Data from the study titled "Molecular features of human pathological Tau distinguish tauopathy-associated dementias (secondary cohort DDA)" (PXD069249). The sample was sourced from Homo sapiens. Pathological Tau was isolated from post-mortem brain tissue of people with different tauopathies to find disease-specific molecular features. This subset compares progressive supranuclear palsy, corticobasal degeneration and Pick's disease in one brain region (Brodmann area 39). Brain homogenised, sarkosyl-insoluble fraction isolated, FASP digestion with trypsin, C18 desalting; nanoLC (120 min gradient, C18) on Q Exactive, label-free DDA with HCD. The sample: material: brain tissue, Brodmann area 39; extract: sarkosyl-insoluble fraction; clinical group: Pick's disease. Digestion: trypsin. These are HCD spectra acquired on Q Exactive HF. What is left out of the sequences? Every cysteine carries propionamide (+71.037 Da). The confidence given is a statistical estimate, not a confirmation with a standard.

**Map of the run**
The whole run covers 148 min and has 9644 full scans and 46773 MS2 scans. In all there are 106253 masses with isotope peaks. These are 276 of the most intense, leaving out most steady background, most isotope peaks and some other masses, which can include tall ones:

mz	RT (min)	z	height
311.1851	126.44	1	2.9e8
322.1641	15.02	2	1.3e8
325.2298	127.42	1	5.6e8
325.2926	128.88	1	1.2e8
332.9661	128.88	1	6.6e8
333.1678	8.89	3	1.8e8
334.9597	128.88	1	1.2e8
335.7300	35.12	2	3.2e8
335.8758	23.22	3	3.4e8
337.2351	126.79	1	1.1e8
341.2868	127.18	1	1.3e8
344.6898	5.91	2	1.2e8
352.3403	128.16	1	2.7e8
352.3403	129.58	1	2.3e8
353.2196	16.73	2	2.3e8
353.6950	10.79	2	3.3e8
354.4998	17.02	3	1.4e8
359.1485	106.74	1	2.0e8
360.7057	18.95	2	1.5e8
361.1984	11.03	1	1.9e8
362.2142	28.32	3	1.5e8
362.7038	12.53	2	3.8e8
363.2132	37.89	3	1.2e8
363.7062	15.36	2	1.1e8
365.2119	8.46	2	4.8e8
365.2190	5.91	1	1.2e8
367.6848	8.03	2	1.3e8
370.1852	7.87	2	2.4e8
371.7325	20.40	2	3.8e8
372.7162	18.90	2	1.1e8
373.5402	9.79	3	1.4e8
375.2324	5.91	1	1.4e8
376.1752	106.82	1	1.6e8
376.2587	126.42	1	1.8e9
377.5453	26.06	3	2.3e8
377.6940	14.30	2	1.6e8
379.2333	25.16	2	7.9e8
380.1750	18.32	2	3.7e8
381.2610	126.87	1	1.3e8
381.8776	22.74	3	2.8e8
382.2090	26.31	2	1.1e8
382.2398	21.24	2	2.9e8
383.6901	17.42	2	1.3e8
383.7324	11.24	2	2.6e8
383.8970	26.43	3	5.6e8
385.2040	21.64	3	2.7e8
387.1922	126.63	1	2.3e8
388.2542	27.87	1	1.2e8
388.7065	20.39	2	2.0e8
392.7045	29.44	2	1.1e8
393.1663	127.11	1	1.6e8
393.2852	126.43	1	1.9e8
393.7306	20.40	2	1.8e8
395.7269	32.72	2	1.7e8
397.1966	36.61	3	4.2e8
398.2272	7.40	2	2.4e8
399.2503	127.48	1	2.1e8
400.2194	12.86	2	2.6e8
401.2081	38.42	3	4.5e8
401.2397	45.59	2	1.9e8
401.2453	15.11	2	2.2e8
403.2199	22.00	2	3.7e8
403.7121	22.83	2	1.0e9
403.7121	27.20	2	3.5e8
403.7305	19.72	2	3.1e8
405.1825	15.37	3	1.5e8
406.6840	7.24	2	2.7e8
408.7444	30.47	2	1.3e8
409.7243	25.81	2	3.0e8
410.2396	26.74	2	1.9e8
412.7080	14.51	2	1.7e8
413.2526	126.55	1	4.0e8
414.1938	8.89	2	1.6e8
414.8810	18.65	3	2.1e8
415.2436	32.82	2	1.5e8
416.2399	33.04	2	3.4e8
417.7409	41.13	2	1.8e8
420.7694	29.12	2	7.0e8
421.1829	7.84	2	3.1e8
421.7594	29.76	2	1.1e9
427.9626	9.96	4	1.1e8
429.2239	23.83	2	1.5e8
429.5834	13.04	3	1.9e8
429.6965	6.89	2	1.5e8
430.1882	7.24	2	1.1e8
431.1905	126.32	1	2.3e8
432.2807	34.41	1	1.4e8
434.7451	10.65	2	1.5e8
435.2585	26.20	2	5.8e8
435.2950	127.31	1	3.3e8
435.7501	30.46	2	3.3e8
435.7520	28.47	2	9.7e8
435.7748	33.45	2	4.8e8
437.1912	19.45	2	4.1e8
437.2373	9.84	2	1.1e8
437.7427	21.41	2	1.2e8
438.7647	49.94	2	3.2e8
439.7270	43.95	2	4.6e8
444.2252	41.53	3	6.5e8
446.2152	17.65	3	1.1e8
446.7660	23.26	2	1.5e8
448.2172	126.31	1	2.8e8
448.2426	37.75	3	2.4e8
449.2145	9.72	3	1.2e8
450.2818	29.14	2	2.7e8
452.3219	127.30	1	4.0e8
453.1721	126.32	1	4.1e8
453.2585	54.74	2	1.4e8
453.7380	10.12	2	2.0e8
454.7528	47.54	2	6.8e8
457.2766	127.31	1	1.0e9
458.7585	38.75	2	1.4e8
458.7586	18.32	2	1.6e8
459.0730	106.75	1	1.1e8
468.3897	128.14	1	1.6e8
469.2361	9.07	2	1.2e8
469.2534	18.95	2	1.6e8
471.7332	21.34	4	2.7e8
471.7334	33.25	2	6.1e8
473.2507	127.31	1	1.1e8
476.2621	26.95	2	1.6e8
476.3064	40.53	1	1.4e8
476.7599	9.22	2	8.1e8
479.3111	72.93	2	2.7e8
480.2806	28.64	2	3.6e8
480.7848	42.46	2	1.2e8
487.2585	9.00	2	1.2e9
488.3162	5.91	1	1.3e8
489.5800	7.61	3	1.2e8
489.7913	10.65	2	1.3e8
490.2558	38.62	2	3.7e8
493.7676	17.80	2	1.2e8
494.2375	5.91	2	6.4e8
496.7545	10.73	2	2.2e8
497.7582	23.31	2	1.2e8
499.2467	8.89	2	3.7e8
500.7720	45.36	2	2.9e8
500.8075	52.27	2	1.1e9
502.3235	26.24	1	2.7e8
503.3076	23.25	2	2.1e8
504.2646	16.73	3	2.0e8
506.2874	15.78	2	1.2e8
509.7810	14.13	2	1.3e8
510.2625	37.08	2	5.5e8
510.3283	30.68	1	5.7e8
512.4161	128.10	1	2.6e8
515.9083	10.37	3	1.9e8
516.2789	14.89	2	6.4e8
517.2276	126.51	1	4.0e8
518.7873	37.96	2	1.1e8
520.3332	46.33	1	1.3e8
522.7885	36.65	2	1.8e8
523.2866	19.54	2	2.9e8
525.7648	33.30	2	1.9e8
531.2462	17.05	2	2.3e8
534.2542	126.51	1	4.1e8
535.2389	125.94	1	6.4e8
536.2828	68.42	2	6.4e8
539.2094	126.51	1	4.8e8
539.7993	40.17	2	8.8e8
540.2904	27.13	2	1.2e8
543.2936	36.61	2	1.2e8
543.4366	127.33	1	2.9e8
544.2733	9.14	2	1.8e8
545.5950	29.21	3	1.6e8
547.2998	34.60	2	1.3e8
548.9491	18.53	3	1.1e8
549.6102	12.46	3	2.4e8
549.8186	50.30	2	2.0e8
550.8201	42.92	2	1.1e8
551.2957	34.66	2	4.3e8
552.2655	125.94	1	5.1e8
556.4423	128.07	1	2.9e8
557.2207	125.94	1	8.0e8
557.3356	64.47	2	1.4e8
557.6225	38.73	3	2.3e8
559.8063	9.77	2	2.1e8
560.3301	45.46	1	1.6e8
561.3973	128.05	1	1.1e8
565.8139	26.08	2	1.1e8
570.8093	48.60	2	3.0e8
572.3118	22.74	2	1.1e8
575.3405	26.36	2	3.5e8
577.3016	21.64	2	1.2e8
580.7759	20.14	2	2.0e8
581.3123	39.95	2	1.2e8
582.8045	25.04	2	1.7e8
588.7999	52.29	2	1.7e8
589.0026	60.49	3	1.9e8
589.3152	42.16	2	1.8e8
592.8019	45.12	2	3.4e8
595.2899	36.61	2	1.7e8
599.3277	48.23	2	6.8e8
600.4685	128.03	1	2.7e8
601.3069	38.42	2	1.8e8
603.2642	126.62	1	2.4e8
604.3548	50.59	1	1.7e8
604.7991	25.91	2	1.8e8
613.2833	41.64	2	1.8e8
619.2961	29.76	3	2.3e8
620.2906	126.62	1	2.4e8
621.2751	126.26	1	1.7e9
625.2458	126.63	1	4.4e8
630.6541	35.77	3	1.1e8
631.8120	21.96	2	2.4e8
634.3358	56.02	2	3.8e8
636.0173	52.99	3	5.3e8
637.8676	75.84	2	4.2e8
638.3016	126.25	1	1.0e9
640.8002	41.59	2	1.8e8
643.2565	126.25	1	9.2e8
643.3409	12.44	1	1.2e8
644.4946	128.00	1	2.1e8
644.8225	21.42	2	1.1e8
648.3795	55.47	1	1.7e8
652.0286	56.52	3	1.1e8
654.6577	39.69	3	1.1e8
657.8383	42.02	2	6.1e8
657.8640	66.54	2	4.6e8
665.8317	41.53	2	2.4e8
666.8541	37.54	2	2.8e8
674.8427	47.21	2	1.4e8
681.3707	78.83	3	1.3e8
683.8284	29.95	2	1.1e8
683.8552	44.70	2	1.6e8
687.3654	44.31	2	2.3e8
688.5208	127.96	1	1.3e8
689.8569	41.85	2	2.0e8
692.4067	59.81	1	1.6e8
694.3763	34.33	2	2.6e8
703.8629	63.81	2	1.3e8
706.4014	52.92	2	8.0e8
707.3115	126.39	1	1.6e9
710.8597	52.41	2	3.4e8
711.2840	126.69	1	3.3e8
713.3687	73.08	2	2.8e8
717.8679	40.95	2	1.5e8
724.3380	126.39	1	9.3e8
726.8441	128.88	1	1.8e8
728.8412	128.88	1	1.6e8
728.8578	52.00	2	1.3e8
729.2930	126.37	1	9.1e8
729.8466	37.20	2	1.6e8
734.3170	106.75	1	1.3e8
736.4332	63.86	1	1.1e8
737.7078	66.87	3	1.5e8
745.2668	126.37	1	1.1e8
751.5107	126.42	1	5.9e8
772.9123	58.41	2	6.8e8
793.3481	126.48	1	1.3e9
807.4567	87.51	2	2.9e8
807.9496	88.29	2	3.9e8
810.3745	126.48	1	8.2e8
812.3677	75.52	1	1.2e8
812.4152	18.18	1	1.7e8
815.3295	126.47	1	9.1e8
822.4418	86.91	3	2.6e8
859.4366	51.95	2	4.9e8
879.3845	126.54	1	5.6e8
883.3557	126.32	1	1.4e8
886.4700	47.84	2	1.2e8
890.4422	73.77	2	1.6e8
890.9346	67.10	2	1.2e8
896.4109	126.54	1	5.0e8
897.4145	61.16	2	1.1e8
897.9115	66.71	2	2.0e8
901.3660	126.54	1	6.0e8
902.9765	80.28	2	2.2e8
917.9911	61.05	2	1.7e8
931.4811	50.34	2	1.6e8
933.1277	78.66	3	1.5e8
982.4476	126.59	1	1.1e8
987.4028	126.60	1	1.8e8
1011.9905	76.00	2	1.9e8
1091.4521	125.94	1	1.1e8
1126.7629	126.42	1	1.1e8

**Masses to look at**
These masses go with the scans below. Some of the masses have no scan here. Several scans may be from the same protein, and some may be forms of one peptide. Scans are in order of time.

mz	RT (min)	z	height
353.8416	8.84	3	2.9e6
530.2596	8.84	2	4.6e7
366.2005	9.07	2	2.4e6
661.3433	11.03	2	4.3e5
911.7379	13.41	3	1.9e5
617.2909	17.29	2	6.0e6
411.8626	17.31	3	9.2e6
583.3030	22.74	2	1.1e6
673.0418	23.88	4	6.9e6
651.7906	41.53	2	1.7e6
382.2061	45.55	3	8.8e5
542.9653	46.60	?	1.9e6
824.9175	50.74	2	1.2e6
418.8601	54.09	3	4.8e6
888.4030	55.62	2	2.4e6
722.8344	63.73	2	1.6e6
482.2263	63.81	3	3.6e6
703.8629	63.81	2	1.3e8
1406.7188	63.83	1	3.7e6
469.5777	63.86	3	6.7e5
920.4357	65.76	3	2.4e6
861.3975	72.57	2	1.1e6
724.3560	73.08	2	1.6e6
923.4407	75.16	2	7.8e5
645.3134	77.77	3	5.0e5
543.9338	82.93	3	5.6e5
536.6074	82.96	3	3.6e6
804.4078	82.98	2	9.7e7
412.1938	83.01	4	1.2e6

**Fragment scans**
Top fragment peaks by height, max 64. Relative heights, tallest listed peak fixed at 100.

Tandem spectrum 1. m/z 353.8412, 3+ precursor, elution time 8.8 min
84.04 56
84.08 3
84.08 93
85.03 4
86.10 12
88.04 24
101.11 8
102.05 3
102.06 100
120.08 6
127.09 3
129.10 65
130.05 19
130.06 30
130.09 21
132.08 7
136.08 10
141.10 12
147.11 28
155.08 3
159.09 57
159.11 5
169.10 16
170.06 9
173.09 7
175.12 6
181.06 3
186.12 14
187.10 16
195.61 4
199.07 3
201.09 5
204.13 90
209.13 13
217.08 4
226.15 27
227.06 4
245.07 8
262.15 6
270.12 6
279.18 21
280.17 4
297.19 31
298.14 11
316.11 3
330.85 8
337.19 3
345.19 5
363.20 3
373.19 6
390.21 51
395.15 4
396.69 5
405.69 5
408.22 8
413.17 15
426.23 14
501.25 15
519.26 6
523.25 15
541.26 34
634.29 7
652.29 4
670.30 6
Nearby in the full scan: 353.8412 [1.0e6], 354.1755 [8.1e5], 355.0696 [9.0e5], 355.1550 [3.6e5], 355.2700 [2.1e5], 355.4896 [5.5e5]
Leading candidate: KPAEDEWGK, 99%
Source protein: Ferritin light chain (FTL, P02792)
Annotated peaks: 84.04 = immonium E-18, 84.08 = immonium K-17, 88.04 = immonium D, 101.11 = a(1), 102.06 = immonium E, 129.10 = y(1)-18, 130.09 = y(1)-17, 141.10 = int PA-28, 147.11 = y(1), 159.09 = immonium W, 169.10 = int PA, 173.09 = int AE-28, 186.12 = y(2)-18, 187.10 = y(3)-17^2, 195.61 = y(3)^2, 201.09 = int AE, 204.13 = y(2), 209.13 = b(2)-17, 217.08 = int ED-28, 226.15 = b(2), 245.07 = int ED, 279.18 = b(3)-18, 280.17 = b(3)-17, 297.19 = b(3), 298.14 = int PAE, 316.11 = int AED, 373.19 = y(3)-17, 390.21 = y(3), 408.22 = b(4)-18, 413.17 = int PAED, 426.23 = b(4), 501.25 = y(4)-18, 519.26 = y(4), 523.25 = b(5)-18, 541.26 = b(5), 634.29 = y(5), 652.29 = b(6)-18, 670.30 = b(6)

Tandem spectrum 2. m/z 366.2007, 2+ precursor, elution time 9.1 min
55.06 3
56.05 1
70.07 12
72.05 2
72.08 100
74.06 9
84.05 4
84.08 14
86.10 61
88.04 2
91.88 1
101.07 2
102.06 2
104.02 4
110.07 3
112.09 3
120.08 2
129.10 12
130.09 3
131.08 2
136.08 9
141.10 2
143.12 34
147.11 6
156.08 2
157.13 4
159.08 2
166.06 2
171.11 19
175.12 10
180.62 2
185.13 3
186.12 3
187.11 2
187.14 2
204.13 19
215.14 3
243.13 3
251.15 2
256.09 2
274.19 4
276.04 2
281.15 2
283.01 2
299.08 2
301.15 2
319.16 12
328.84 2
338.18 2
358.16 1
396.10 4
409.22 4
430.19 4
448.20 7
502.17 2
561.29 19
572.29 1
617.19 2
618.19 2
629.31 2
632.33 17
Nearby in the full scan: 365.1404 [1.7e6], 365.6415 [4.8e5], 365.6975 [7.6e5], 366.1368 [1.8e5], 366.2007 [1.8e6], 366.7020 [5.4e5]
Leading candidate: VALEDGK, 99%
Source protein: Dihydropyrimidinase-related protein 4 (DPYSL4, O14531)
Annotated peaks: 72.08 = immonium V, 84.05 = immonium E-18, 84.08 = immonium K-17, 86.10 = immonium L/I, 88.04 = immonium D, 102.06 = immonium E, 129.10 = y(1)-18, 130.09 = y(1)-17, 143.12 = a(2), 147.11 = y(1), 157.13 = int AL-28, 171.11 = b(2), 185.13 = int AL, 186.12 = y(2)-18, 187.11 = y(2)-17, 204.13 = y(2), 215.14 = int LE-28, 243.13 = int LE, 281.15 = y(5)^2, 301.15 = y(3)-18, 319.16 = y(3), 358.16 = int LED, 430.19 = y(4)-18, 448.20 = y(4), 561.29 = y(5), 632.33 = y(6)

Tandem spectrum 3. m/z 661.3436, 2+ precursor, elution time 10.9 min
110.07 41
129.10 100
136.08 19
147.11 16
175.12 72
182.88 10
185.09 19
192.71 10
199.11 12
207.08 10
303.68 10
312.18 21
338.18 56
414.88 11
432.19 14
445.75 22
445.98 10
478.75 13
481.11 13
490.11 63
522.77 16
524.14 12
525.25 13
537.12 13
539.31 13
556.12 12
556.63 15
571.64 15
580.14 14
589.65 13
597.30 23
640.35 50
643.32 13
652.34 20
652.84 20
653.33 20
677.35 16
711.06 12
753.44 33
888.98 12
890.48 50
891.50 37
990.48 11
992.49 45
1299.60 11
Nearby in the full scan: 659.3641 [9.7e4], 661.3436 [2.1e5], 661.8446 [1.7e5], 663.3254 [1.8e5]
Leading candidate: KMGDHLTNLHR, 99%
Source protein: Ferritin light chain (FTL, P02792)
Annotated peaks: 110.07 = immonium H, 175.12 = y(1), 312.18 = y(2), 432.19 = b(4), 445.75 = y(7)^2, 522.77 = y(9)-18^2, 539.31 = y(4), 597.30 = y(10)^2, 640.35 = y(5), 652.34 = precursor-18^2, 652.84 = precursor-17^2, 753.44 = y(6), 890.48 = y(7), 992.49 = b(9)-18

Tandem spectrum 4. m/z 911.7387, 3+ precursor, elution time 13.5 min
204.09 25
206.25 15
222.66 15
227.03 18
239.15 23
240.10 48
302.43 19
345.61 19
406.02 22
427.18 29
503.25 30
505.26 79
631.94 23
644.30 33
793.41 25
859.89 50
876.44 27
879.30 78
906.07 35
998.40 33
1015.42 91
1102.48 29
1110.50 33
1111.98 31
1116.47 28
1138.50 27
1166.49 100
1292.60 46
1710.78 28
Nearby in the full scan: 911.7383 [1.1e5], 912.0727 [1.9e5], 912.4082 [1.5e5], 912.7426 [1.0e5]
Leading candidate: [+42.0106]-SQKQEEENPAEETGEEKQDTQEK, 90%
Source protein: Alpha-endosulfine (ENSA, O43768)
Annotated peaks: 240.10 = b(2)-18, 503.25 = y(8)^2, 505.26 = y(4), 859.89 = y(15)^2, 876.44 = y(7), 906.07 = precursor-17^3, 998.40 = b(8)-17, 1015.42 = b(8), 1110.50 = y(19)^2, 1166.49 = b(10)-17, 1292.60 = y(11)

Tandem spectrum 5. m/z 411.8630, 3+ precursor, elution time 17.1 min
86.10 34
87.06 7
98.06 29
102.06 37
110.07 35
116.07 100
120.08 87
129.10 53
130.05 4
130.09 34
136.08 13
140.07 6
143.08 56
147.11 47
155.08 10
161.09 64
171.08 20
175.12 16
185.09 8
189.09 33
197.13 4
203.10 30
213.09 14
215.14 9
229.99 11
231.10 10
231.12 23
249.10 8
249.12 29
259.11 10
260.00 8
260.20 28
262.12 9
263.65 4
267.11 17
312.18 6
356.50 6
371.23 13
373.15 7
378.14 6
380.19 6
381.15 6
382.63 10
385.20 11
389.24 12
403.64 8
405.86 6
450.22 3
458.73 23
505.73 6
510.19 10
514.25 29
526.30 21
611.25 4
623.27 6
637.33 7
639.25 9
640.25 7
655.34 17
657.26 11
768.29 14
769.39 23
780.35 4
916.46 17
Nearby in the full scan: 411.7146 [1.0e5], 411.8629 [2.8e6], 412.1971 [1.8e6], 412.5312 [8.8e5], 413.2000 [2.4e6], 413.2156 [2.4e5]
Leading candidate: STEFNEHELK, 99%
Source protein: Visinin-like protein 1 (VSNL1, P62760)
Annotated peaks: 86.10 = immonium L/I, 87.06 = immonium N, 102.06 = immonium E, 110.07 = immonium H, 120.08 = immonium F, 129.10 = y(1)-18, 130.09 = y(1)-17, 147.11 = y(1), 161.09 = a(2), 171.08 = b(2)-18, 189.09 = b(2), 203.10 = int TE-28, 213.09 = int TE-18, 231.10 = int TE, 249.10 = int EH-18, 260.20 = y(2), 262.12 = int FN, 263.65 = y(4)^2, 267.11 = int EH, 371.23 = y(3)-18, 380.19 = int HEL, 381.15 = int NEH, 385.20 = y(6)^2, 389.24 = y(3), 405.86 = precursor-18^3, 450.22 = y(7)-17^2, 458.73 = y(7)^2, 510.19 = int NEHE, 514.25 = y(8)-18^2, 526.30 = y(4), 637.33 = y(5)-18, 655.34 = y(5), 916.46 = y(7)

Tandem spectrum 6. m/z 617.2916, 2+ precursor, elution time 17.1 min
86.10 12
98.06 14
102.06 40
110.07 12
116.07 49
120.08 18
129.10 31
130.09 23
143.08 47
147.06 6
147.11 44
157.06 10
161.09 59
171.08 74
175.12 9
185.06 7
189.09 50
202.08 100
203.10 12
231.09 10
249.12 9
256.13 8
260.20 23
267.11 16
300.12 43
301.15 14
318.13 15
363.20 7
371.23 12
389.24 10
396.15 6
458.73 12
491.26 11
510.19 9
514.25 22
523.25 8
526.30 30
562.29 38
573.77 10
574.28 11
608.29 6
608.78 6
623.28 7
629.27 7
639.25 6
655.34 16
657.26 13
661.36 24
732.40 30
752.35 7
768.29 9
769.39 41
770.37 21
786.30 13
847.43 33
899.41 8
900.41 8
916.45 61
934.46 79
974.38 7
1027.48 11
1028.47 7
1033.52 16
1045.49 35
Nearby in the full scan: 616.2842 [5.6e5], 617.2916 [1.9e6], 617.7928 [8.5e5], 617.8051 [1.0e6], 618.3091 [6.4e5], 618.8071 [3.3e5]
Same neutral mass as scan 5, in a different charge state and at about the same time. Shared peaks include scan 5's b(2), y(1), y(2), y(3), y(4), y(5), y(7) and y(7)^2.
Leading candidate: STEFNEHELK, 99%
Source protein: Visinin-like protein 1 (VSNL1, P62760)
Annotated peaks: 86.10 = immonium L/I, 102.06 = immonium E, 110.07 = immonium H, 120.08 = immonium F, 129.10 = y(1)-18, 130.09 = y(1)-17, 147.11 = y(1), 161.09 = a(2), 171.08 = b(2)-18, 189.09 = b(2), 260.20 = y(2), 267.11 = int EH, 300.12 = b(3)-18, 318.13 = b(3), 371.23 = y(3)-18, 389.24 = y(3), 396.15 = int EHE, 458.73 = y(7)^2, 510.19 = int NEHE, 514.25 = y(8)-18^2, 523.25 = y(8)^2, 526.30 = y(4), 573.77 = y(9)^2, 574.28 = y(9)^2 M+1, 608.29 = precursor-18^2, 608.78 = precursor-17^2, 655.34 = y(5), 769.39 = y(6), 916.45 = y(7), 974.38 = b(8), 1027.48 = y(8)-18, 1028.47 = y(8)-17, 1045.49 = y(8)

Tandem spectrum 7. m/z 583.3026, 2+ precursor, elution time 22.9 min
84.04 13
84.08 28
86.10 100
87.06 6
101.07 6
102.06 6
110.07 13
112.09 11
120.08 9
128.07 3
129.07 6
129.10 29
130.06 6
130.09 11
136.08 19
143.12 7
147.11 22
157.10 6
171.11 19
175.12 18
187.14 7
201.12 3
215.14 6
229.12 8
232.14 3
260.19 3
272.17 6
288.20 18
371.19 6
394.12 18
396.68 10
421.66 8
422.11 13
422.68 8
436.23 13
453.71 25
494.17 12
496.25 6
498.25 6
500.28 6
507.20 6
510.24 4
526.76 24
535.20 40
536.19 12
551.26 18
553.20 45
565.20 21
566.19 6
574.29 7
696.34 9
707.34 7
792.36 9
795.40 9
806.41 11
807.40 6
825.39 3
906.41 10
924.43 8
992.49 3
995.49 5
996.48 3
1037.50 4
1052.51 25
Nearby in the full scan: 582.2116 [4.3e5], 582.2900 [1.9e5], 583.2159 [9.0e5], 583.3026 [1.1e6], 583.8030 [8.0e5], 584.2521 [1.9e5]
Leading candidate: no confident match

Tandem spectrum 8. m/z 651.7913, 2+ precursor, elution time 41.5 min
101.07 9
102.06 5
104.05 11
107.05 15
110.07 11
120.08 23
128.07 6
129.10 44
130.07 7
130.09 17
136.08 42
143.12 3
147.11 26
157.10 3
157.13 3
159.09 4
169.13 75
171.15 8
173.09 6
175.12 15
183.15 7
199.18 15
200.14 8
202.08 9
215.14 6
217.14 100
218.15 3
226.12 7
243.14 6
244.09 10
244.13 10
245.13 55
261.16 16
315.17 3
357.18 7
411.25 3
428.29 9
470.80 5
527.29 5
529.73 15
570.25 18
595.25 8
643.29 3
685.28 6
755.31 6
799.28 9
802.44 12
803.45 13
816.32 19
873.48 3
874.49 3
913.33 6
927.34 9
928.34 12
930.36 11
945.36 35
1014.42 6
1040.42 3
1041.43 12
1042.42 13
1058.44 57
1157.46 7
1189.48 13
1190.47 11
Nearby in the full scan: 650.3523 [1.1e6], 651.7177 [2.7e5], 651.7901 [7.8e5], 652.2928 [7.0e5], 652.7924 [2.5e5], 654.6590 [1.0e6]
Leading candidate: LMIEMDGTENK and a sodium ion in place of a proton (+21.982 Da), position not fixed by the fragments, 90%
Source protein: Alpha-enolase (ENO1, P06733)
Annotated peaks: 102.06 = immonium E, 104.05 = immonium M, 129.10 = y(1)-18, 130.09 = y(1)-17, 147.11 = y(1), 215.14 = int IE-28, 217.14 = a(2), 243.14 = int IE, 244.09 = int EN, 244.13 = y(2)-17, 245.13 = b(2), 261.16 = y(2), 529.73 = y(9)^2, 595.25 = y(10)^2, 685.28 = y(6), 755.31 = b(6), 816.32 = y(7), 927.34 = y(8)-18, 928.34 = y(8)-17, 945.36 = y(8), 1014.42 = a(9), 1041.43 = y(9)-17, 1042.42 = b(9), 1058.44 = y(9), 1189.48 = y(10)

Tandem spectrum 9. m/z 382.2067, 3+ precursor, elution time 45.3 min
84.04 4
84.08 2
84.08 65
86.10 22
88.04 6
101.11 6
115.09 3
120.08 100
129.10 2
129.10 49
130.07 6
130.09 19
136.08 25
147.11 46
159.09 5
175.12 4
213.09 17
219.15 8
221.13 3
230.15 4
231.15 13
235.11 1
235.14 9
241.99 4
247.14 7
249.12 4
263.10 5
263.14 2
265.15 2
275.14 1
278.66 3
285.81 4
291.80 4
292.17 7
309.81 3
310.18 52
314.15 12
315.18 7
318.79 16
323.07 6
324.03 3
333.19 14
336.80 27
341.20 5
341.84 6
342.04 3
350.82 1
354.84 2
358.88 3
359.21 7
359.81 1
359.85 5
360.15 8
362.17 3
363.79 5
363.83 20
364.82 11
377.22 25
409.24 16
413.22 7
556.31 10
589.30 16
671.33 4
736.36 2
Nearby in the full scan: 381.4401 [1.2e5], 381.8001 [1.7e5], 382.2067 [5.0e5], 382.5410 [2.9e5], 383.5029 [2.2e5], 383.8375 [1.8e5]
Leading candidate: KTFPDFVYK, 99%
Source protein: Dihydropyrimidinase-related protein 4 (DPYSL4, O14531)
Annotated peaks: 84.08 = immonium K-17, 88.04 = immonium D, 101.11 = a(1), 120.08 = immonium F, 129.10 = y(1)-18, 130.09 = y(1)-17, 136.08 = immonium Y, 147.11 = y(1), 213.09 = int PD, 219.15 = int FV-28, 221.13 = int TF-28, 230.15 = b(2), 235.11 = int DF-28, 235.14 = int VY-28, 247.14 = int FV, 249.12 = int TF, 263.10 = int DF, 263.14 = int VY, 278.66 = y(4)^2, 292.17 = y(2)-18, 310.18 = y(2), 359.21 = b(3)-18, 360.15 = int FPD, 362.17 = int DFV, 377.22 = b(3), 409.24 = y(3), 556.31 = y(4), 589.30 = b(5), 671.33 = y(5), 736.36 = b(6)

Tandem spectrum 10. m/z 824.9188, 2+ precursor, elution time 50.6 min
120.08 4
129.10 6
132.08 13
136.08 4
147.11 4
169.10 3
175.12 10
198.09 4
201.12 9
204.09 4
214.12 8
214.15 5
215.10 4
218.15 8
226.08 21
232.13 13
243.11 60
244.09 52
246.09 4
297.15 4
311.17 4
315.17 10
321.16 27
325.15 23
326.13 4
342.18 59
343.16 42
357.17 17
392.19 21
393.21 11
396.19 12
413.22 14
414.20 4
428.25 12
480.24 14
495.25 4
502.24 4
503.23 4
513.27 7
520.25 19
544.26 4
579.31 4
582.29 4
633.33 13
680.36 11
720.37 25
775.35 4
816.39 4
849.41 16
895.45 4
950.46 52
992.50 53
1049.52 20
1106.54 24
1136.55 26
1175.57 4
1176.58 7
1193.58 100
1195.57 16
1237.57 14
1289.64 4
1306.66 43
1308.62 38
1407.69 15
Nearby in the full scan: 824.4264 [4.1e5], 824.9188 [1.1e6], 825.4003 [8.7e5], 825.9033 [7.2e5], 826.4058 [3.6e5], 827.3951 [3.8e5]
Leading candidate: VN[+0.9840]QIGSVTESIQACK, 75%; VNQ[+0.9840]IGSVTESLQACK, 20%
Source protein: Alpha-enolase (ENO1, P06733) (or a close relative)
Annotated peaks (best match): 129.10 = y(1)-18, 147.11 = y(1), 201.12 = int VT, 215.10 = b(2), 244.09 = int N[+0.9840]Q, 246.09 = int AC, 315.17 = a(3), 321.16 = y(2), 325.15 = b(3)-18, 326.13 = b(3)-17, 343.16 = b(3), 357.17 = int N[+0.9840]QI, 392.19 = y(3), 414.20 = int N[+0.9840]QIG, 495.25 = b(5)-18, 502.24 = y(4)-18, 503.23 = y(4)-17, 513.27 = b(5), 520.25 = y(4), 582.29 = b(6)-18, 633.33 = y(5), 720.37 = y(6), 816.39 = precursor-17^2, 849.41 = y(7), 950.46 = y(8), 1049.52 = y(9), 1136.55 = y(10), 1175.57 = y(11)-18, 1193.58 = y(11), 1289.64 = y(12)-17, 1306.66 = y(12)

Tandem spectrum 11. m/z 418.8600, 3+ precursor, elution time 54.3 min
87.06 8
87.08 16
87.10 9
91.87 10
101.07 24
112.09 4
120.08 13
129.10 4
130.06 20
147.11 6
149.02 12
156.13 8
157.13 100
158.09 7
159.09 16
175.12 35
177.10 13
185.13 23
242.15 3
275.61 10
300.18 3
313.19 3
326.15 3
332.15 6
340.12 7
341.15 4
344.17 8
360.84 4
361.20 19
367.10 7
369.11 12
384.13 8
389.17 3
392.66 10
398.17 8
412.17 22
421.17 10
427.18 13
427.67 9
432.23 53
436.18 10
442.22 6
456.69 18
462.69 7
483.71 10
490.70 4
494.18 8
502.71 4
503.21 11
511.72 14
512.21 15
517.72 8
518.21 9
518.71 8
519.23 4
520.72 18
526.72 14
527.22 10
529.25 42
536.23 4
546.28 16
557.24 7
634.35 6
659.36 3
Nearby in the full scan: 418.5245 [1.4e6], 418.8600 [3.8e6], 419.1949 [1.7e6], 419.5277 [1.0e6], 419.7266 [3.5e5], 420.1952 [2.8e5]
Leading candidate: unidentified

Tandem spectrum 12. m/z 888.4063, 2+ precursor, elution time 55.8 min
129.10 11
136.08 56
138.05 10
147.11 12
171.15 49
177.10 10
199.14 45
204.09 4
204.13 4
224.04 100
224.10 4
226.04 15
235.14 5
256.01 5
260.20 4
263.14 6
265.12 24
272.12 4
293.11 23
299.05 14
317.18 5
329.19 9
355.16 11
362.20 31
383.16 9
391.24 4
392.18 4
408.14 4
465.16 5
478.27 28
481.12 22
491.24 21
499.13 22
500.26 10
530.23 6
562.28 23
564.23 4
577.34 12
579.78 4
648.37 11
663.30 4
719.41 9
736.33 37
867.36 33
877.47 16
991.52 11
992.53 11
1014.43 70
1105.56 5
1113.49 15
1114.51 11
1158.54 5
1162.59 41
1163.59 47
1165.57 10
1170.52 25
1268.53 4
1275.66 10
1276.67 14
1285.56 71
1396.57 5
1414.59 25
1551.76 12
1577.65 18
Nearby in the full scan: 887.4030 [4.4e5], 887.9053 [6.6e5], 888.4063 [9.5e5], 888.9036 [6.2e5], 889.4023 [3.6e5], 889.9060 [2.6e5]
Leading candidate: VVYEN[+0.9840]GVFMCAEGTGK, 99%
Source protein: Dihydropyrimidinase-related protein 5 (DPYSL5, Q9BPU6)
Annotated peaks: 129.10 = y(1)-18, 136.08 = immonium Y, 147.11 = y(1), 171.15 = a(2), 199.14 = b(2), 204.13 = y(2), 235.14 = int VY-28, 263.14 = int VY, 265.12 = int YE-28, 272.12 = int N[+0.9840]GV, 293.11 = int YE, 362.20 = b(3), 392.18 = int VYE, 408.14 = int YEN[+0.9840], 491.24 = b(4), 562.28 = y(6), 663.30 = b(6), 736.33 = y(7), 867.36 = y(8), 1014.43 = y(9), 1113.49 = y(10), 1170.52 = y(11), 1268.53 = b(11)-17, 1285.56 = b(11), 1396.57 = b(12)-18, 1414.59 = b(12), 1577.65 = y(14)

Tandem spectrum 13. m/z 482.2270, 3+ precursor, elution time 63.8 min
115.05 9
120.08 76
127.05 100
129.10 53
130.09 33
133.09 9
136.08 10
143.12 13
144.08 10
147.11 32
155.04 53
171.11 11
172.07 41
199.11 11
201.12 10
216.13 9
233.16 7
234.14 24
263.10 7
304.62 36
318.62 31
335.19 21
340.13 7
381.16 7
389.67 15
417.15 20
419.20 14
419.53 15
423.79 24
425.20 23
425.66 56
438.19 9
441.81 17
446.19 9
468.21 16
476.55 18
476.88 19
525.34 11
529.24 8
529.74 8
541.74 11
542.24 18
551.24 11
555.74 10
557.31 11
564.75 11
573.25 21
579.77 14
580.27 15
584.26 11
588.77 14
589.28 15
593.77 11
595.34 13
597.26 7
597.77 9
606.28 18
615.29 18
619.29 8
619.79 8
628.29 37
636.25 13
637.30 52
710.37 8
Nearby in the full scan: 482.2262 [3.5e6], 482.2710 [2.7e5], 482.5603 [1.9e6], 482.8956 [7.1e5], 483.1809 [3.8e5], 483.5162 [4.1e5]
Leading candidate: GNPTVEVDLFTSK + a potassium ion in place of a proton (+37.956 Da) (site open), 90%
Source protein: Alpha-enolase (ENO1, P06733)
Annotated peaks: 120.08 = immonium F, 129.10 = y(1)-18, 130.09 = y(1)-17, 144.08 = a(2), 147.11 = y(1), 155.04 = b(2)-17, 172.07 = b(2), 216.13 = y(2)-18, 234.14 = y(2), 335.19 = y(3), 425.20 = y(11)^3, 476.55 = precursor-17^3, 476.88 = precursor-17^3 M+1, 529.24 = y(9)-18^2, 529.74 = y(9)-17^2, 579.77 = y(10)-18^2, 580.27 = y(10)-17^2, 588.77 = y(10)^2, 589.28 = y(10)^2 M+1, 595.34 = y(5), 628.29 = y(11)-18^2, 637.30 = y(11)^2, 710.37 = y(6)

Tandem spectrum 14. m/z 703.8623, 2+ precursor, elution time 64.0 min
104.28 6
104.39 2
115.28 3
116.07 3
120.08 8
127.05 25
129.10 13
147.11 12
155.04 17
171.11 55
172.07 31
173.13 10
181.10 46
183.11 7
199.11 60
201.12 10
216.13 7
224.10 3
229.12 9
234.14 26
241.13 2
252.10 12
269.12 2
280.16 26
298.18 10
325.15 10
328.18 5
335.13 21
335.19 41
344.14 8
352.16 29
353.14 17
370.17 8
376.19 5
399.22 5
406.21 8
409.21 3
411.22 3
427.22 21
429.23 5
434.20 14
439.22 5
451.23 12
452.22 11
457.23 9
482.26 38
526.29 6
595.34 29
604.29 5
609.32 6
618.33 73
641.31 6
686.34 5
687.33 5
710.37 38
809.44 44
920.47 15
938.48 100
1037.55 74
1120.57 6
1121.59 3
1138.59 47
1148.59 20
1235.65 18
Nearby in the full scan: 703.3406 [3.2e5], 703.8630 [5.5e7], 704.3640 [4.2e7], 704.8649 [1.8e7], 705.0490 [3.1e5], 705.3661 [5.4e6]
Relative to scan 13, this peptide measures about 37.95 Da lighter. The peaks in common include scan 13's b(2), y(1), y(2), y(3), y(5) and y(6). Shifted by that mass, divided by the ion's charge: that scan's y(11)^2 to 618.33.
Leading candidate: GNPTVEVDLFTSK, 99%
Source protein: Alpha-enolase (ENO1, P06733)
Annotated peaks: 120.08 = immonium F, 129.10 = y(1)-18, 147.11 = y(1), 155.04 = b(2)-17, 171.11 = int PT-28, 172.07 = b(2), 173.13 = int TV-28, 181.10 = int PT-18, 183.11 = int TV-18, 199.11 = int PT, 201.12 = int TV, 216.13 = y(2)-18, 229.12 = int VE, 234.14 = y(2), 241.13 = a(3), 252.10 = b(3)-17, 269.12 = b(3), 280.16 = int PTV-18, 298.18 = int PTV, 328.18 = int VEV, 335.19 = y(3), 344.14 = int EVD, 352.16 = b(4)-18, 353.14 = b(4)-17, 370.17 = b(4), 376.19 = int DLF, 427.22 = int PTVE, 429.23 = int TVEV, 451.23 = b(5)-18, 457.23 = int EVDL, 482.26 = y(4), 526.29 = int PTVEV, 595.34 = y(5), 609.32 = y(11)-18^2, 618.33 = y(11)^2, 641.31 = int PTVEVD, 710.37 = y(6), 809.44 = y(7), 920.47 = y(8)-18, 938.48 = y(8), 1037.55 = y(9), 1138.59 = y(10), 1235.65 = y(11)

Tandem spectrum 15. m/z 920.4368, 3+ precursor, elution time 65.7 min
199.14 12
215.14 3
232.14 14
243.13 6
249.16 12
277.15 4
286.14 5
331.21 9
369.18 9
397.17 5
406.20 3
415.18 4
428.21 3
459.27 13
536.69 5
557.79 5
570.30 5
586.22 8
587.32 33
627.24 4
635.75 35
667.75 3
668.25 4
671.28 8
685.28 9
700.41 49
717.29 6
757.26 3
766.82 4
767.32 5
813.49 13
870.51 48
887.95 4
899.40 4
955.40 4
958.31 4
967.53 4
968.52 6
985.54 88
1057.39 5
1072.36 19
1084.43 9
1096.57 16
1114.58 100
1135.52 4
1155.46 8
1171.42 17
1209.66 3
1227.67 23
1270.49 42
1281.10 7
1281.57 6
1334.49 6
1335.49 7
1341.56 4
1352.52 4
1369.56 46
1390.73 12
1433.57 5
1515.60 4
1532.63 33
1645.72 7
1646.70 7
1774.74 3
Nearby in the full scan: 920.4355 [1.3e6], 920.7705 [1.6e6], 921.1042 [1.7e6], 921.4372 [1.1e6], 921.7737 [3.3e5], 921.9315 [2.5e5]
Leading candidate: VVNDDCTHEADVYIEN[+0.9840]GIIQQVGR, 99%
Source protein: Dihydropyrimidinase-related protein 5 (DPYSL5, Q9BPU6)
Annotated peaks: 199.14 = b(2), 215.14 = int IE-28, 232.14 = y(2), 243.13 = int IE, 249.16 = int YI-28, 277.15 = int YI, 286.14 = int ADV, 331.21 = y(3), 406.20 = int YIE, 415.18 = int EADV, 428.21 = b(4), 459.27 = y(4), 557.79 = y(10)^2, 570.30 = y(5)-17, 587.32 = y(5), 627.24 = b(11)-17^2, 635.75 = b(11)^2, 685.28 = b(12)^2, 700.41 = y(6), 717.29 = b(6), 766.82 = b(13)^2, 767.32 = b(13)^2 M+1, 813.49 = y(7), 870.51 = y(8), 955.40 = b(8), 968.52 = y(9)-17, 985.54 = y(9), 1084.43 = b(9), 1096.57 = y(10)-18, 1114.58 = y(10), 1155.46 = b(10), 1209.66 = y(11)-18, 1227.67 = y(11), 1270.49 = b(11), 1341.56 = a(12), 1352.52 = b(12)-17, 1369.56 = b(12), 1390.73 = y(12), 1515.60 = b(13)-17, 1532.63 = b(13), 1645.72 = b(14), 1774.74 = b(15)

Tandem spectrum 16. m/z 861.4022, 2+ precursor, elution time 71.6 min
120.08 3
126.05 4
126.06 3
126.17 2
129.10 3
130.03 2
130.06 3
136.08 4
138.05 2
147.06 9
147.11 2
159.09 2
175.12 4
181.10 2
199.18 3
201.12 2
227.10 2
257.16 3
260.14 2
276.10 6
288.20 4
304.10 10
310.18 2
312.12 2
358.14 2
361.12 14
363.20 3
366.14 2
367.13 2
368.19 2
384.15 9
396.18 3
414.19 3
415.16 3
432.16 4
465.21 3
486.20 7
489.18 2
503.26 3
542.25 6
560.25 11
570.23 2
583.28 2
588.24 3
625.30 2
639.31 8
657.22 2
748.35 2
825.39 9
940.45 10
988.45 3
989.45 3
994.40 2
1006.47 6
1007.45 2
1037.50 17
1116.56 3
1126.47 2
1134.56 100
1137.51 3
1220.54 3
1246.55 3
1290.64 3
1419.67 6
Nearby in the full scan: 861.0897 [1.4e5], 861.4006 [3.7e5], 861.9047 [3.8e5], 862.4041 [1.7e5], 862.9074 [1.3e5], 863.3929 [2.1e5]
Leading candidate: CEGAGVPPPAFEWYK, 99%
Source protein: Neuronal growth regulator 1 (NEGR1, Q7Z3B1)
Annotated peaks: 120.08 = immonium F, 129.10 = y(1)-18, 136.08 = immonium Y, 147.06 = a(1), 147.11 = y(1), 159.09 = immonium W, 276.10 = a(2), 304.10 = b(2), 310.18 = y(2), 361.12 = b(3), 363.20 = int PPPA, 432.16 = b(4), 489.18 = b(5), 560.25 = a(6), 570.23 = b(6)-18, 588.24 = b(6), 625.30 = y(4), 639.31 = int PPPAFE, 825.39 = y(6)-18, 940.45 = y(7), 1037.50 = y(8), 1116.56 = y(9)-18, 1134.56 = y(9), 1290.64 = y(11)

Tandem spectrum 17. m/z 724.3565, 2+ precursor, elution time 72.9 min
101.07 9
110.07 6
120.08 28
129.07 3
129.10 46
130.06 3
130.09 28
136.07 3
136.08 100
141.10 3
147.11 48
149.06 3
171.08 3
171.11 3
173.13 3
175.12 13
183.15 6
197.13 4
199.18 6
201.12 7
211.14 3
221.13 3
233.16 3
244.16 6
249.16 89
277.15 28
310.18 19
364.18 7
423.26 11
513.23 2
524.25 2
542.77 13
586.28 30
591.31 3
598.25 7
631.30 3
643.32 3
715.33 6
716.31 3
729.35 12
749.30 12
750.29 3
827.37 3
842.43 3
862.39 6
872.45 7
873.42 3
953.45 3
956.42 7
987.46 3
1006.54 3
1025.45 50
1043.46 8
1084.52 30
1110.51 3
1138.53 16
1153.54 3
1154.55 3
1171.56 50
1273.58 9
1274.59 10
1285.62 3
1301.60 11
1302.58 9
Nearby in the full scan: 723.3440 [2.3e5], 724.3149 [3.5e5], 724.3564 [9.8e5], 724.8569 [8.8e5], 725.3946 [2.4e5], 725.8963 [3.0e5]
Leading candidate: YISPDQLADLYK plus a sodium ion in place of a proton (+21.982 Da), site not determined, 90%
Source protein: Alpha-enolase (ENO1, P06733)
Annotated peaks: 101.07 = immonium Q, 129.10 = y(1)-18, 130.09 = y(1)-17, 136.08 = immonium Y, 147.11 = y(1), 173.13 = int IS-28, 201.12 = int IS, 249.16 = a(2), 277.15 = b(2), 310.18 = y(2), 364.18 = b(3), 423.26 = y(3), 542.77 = y(9)^2, 586.28 = y(10)^2, 631.30 = y(5), 872.45 = y(7), 987.46 = y(8), 1025.45 = b(9), 1084.52 = y(9), 1138.53 = b(10), 1153.54 = y(10)-18, 1154.55 = y(10)-18 M+1, 1171.56 = y(10), 1301.60 = b(11)

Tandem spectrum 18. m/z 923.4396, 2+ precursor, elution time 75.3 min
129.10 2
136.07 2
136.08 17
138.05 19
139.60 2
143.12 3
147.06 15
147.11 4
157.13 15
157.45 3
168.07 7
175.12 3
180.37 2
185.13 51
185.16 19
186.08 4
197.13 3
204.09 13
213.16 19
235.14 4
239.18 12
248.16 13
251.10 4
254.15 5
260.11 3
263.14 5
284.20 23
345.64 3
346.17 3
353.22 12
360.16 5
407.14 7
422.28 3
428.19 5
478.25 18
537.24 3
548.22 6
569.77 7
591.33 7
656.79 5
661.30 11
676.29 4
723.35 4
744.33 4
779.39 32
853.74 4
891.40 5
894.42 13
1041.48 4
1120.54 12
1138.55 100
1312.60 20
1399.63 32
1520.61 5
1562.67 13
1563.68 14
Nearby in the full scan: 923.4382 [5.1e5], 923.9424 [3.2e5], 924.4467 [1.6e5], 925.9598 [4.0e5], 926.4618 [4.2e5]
Leading candidate: IAVYSCPFDGMITETK, 99%
Source protein: T-complex protein 1 subunit theta (CCT8, P50990)
Annotated peaks: 129.10 = y(1)-18, 136.08 = immonium Y, 147.11 = y(1), 157.13 = a(2), 185.13 = b(2), 235.14 = int VY-28, 248.16 = y(2), 251.10 = int YS, 263.14 = int VY, 284.20 = b(3), 478.25 = y(4), 548.22 = int PFDGM, 569.77 = y(10)^2, 591.33 = y(5), 656.79 = y(11)^2, 661.30 = int PFDGMI, 779.39 = y(7), 894.42 = y(8), 1041.48 = y(9), 1120.54 = y(10)-18, 1138.55 = y(10), 1312.60 = y(11), 1399.63 = y(12), 1562.67 = y(13), 1563.68 = y(13) M+1

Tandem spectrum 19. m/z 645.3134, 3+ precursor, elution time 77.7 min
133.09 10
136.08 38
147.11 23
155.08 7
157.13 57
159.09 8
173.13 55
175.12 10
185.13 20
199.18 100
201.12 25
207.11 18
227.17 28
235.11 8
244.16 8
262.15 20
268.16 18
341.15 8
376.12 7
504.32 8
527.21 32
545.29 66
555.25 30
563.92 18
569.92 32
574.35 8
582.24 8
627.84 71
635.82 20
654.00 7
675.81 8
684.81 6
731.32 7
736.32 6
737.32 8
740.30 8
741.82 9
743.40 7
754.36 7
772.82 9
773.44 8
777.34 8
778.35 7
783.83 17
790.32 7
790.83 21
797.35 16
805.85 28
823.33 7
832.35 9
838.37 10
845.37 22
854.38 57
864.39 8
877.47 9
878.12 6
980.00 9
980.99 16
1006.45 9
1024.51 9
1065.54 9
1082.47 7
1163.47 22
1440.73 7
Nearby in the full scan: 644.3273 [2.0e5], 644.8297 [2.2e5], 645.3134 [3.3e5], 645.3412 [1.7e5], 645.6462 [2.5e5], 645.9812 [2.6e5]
Leading candidate: IIPGADADVVVWDPEATK with a calcium ion in place of two protons (+37.947 Da) (unlocalised), 40%
Source protein: Dihydropyrimidinase-related protein 5 (DPYSL5, Q9BPU6), if the peptide is right
Annotated peaks: 147.11 = y(1), 159.09 = immonium W, 199.18 = a(2), 227.17 = b(2), 268.16 = int IPG, 545.29 = y(5), 569.92 = y(16)^3, 741.82 = y(13)^2, 777.34 = y(14)^2, 797.35 = y(15)-17^2, 805.85 = y(15)^2, 845.37 = y(16)-18^2, 854.38 = y(16)^2, 1082.47 = y(9)

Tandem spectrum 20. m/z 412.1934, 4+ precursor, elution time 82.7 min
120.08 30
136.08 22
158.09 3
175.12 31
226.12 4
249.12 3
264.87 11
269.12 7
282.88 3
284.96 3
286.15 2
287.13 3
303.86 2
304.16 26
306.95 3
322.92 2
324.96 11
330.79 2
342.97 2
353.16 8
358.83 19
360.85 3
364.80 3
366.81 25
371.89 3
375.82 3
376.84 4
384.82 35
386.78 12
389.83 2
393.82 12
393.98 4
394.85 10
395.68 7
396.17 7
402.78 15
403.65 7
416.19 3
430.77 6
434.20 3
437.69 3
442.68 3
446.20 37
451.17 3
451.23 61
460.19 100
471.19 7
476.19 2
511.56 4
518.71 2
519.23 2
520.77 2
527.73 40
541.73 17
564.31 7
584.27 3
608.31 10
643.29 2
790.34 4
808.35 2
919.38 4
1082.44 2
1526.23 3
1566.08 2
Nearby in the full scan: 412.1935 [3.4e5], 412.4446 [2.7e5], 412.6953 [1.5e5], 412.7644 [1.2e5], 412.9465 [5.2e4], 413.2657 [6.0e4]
Leading candidate: LGGPEAGLGEYLFER and a calcium ion in place of two protons (+37.947 Da), position not fixed by the fragments, 40%
Source protein: Ferritin light chain (FTL, P02792), if the peptide is right
Annotated peaks: 120.08 = immonium F, 136.08 = immonium Y, 158.09 = y(1)-17, 175.12 = y(1), 226.12 = y(3)^2, 286.15 = y(2)-18, 287.13 = y(2)-17, 304.16 = y(2), 434.20 = y(3)-17, 451.23 = y(3), 564.31 = y(4), 790.34 = b(9), 919.38 = b(10), 1082.44 = b(11)

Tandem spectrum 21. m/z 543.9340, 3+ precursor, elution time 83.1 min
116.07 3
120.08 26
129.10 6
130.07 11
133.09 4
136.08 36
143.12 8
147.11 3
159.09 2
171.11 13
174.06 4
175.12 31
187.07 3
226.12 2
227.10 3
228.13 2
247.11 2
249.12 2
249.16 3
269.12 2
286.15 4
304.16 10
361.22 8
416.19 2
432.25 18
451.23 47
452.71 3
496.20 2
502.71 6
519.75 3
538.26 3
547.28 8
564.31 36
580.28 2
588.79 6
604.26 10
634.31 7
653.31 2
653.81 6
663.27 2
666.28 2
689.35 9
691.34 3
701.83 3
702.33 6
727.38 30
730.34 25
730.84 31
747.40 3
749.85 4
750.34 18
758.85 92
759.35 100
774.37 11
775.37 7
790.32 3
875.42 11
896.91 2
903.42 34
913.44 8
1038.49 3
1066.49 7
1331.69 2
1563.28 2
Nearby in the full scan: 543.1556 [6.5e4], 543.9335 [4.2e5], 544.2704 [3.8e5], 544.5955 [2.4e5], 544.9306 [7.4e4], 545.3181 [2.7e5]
Leading candidate: LGGPEAGLGEYLFER with a sodium ion in place of a proton (+21.982 Da) (unlocalised), 90%
Source protein: Ferritin light chain (FTL, P02792)
Annotated peaks: 120.08 = immonium F, 136.08 = immonium Y, 143.12 = a(2), 171.11 = b(2), 175.12 = y(1), 187.07 = int GE, 226.12 = y(3)^2, 228.13 = b(3), 286.15 = y(2)-18, 304.16 = y(2), 451.23 = y(3), 538.26 = precursor-17^3, 547.28 = y(4)-17, 564.31 = y(4), 604.26 = b(7), 653.31 = y(11)^2, 701.83 = y(12)^2, 727.38 = y(5), 730.34 = y(13)^2, 730.84 = y(13)^2 M+1, 749.85 = y(14)-18^2, 750.34 = y(14)-17^2, 758.85 = y(14)^2, 759.35 = y(14)^2 M+1, 774.37 = b(9), 875.42 = a(10), 903.42 = b(10), 913.44 = y(7), 1066.49 = b(11)

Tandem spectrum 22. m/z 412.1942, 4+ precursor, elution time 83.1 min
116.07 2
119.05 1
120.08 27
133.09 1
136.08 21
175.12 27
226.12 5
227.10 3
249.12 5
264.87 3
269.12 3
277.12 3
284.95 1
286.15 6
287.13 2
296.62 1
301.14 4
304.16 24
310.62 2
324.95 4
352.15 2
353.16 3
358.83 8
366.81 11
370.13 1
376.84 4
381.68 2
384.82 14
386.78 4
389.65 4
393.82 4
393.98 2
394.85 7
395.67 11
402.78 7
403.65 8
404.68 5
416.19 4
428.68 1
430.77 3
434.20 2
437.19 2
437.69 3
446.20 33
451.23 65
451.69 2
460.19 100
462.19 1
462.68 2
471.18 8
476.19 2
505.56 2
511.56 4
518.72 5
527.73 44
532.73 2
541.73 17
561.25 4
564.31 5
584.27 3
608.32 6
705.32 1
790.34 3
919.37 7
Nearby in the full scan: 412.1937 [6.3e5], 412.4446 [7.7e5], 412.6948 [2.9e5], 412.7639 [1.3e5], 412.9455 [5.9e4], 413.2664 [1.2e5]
Leading candidate: unidentified

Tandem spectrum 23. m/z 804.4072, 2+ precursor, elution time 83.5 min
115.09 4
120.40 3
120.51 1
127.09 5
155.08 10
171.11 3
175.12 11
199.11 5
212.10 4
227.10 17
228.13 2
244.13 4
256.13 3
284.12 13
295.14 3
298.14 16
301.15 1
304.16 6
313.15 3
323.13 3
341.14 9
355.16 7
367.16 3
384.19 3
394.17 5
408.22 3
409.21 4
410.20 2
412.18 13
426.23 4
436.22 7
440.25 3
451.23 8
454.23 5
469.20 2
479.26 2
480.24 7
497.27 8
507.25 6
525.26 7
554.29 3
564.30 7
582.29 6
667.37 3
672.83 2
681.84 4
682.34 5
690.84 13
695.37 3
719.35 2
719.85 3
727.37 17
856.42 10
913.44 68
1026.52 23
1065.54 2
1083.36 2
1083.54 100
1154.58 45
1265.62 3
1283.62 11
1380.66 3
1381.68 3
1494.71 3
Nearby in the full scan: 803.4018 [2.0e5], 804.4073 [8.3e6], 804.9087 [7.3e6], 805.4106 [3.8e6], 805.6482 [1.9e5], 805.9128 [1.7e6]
Against scan 21, this peptide measures about 21.98 Da lighter. Recurring here: that scan's b(2), b(3), y(1), y(2), y(3), y(5) and y(7). Moved by the same mass, divided by the ion's charge: that scan's b(7) to 582.29, y(12)^2 to 690.84, y(13)^2 to 719.35.
Leading candidate: LGGPEAGLGEYLFER, 99%
Source protein: Ferritin light chain (FTL, P02792)
Annotated peaks: 127.09 = int GP-28, 155.08 = int GP, 171.11 = b(2), 175.12 = y(1), 199.11 = int PE-28, 212.10 = int GGP, 227.10 = int PE, 228.13 = b(3), 284.12 = int GPE, 298.14 = int PEA, 304.16 = y(2), 341.14 = int GGPE, 355.16 = int GPEA, 426.23 = a(5), 436.22 = b(5)-18, 451.23 = y(3), 454.23 = b(5), 497.27 = a(6), 507.25 = b(6)-18, 525.26 = b(6), 554.29 = a(7), 582.29 = b(7), 667.37 = a(8), 681.84 = y(12)-18^2, 682.34 = y(12)-18^2 M+1, 690.84 = y(12)^2, 695.37 = b(8), 719.35 = y(13)^2, 719.85 = y(13)^2 M+1, 727.37 = y(5), 856.42 = y(6), 913.44 = y(7), 1026.52 = y(8), 1065.54 = y(9)-18, 1083.54 = y(9), 1154.58 = y(10), 1265.62 = y(11)-18, 1283.62 = y(11), 1380.66 = y(12), 1494.71 = y(14)

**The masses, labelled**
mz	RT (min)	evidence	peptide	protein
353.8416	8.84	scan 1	KPAEDEWGK	FTL
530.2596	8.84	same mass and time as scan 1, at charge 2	KPAEDEWGK	FTL
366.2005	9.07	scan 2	VALEDGK	DPYSL4
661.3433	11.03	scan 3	KMGDHLTNLHR	FTL
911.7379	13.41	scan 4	[+42.0106]-SQKQEEENPAEETGEEKQDTQEK	ENSA
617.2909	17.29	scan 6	STEFNEHELK	VSNL1
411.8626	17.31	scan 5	STEFNEHELK	VSNL1
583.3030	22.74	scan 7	unassigned	-
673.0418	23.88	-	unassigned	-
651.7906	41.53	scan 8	LMIEMDGTENK and a sodium ion in place of a proton (+21.982 Da), position not fixed by the fragments	ENO1
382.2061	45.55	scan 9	KTFPDFVYK	DPYSL4
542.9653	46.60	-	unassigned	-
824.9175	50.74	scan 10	VN[+0.9840]QIGSVTESIQACK (site uncertain)	ENO1 (or a close relative)
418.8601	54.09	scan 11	unassigned	-
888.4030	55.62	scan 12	VVYEN[+0.9840]GVFMCAEGTGK	DPYSL5
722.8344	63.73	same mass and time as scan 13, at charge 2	GNPTVEVDLFTSK with a potassium ion in place of a proton (+37.956 Da) (unlocalised)	ENO1
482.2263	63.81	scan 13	GNPTVEVDLFTSK with a potassium ion in place of a proton (+37.956 Da) (unlocalised)	ENO1
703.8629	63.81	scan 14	GNPTVEVDLFTSK	ENO1
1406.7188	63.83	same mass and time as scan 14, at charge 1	GNPTVEVDLFTSK	ENO1
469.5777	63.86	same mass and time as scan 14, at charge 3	GNPTVEVDLFTSK	ENO1
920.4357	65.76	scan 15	VVNDDCTHEADVYIEN[+0.9840]GIIQQVGR	DPYSL5
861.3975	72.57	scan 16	CEGAGVPPPAFEWYK	NEGR1
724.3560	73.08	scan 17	YISPDQLADLYK + a sodium ion in place of a proton (+21.982 Da) (site open)	ENO1
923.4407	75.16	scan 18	IAVYSCPFDGMITETK	CCT8
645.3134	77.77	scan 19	IIPGADADVVVWDPEATK with a calcium ion in place of two protons (+37.947 Da); the site is not settled (only a guess)	DPYSL5, if the peptide is right
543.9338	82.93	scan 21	LGGPEAGLGEYLFER + a sodium ion in place of a proton (+21.982 Da) (site open)	FTL
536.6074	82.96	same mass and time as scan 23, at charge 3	LGGPEAGLGEYLFER	FTL
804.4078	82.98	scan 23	LGGPEAGLGEYLFER	FTL
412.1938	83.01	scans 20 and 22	LGGPEAGLGEYLFER plus a calcium ion in place of two protons (+37.947 Da), site not determined (only a guess)	FTL, if the peptide is right

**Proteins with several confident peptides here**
- Scans 1, 3, 21 and 23: 3 peptides of Ferritin light chain (FTL, P02792). These scans cover residues 84-92 and 144-169 of its 175 residues. Scan 20 may belong here too.
- Scans 2 and 9: 2 peptides of Dihydropyrimidinase-related protein 4 (DPYSL4, O14531). These scans cover residues 452-458 and 472-480 of its 572 residues.
- Scans 8, 10, 13, 14 and 17: 4 peptides of Alpha-enolase (ENO1, P06733). These scans cover residues 16-28, 93-103, 270-281 and 344-358 of its 434 residues. 1 of the peptides could also come from a close relative.
- Scans 12 and 15: 2 peptides of Dihydropyrimidinase-related protein 5 (DPYSL5, Q9BPU6). These scans cover residues 17-40 and 445-460 of its 564 residues. Scan 19 may belong here too.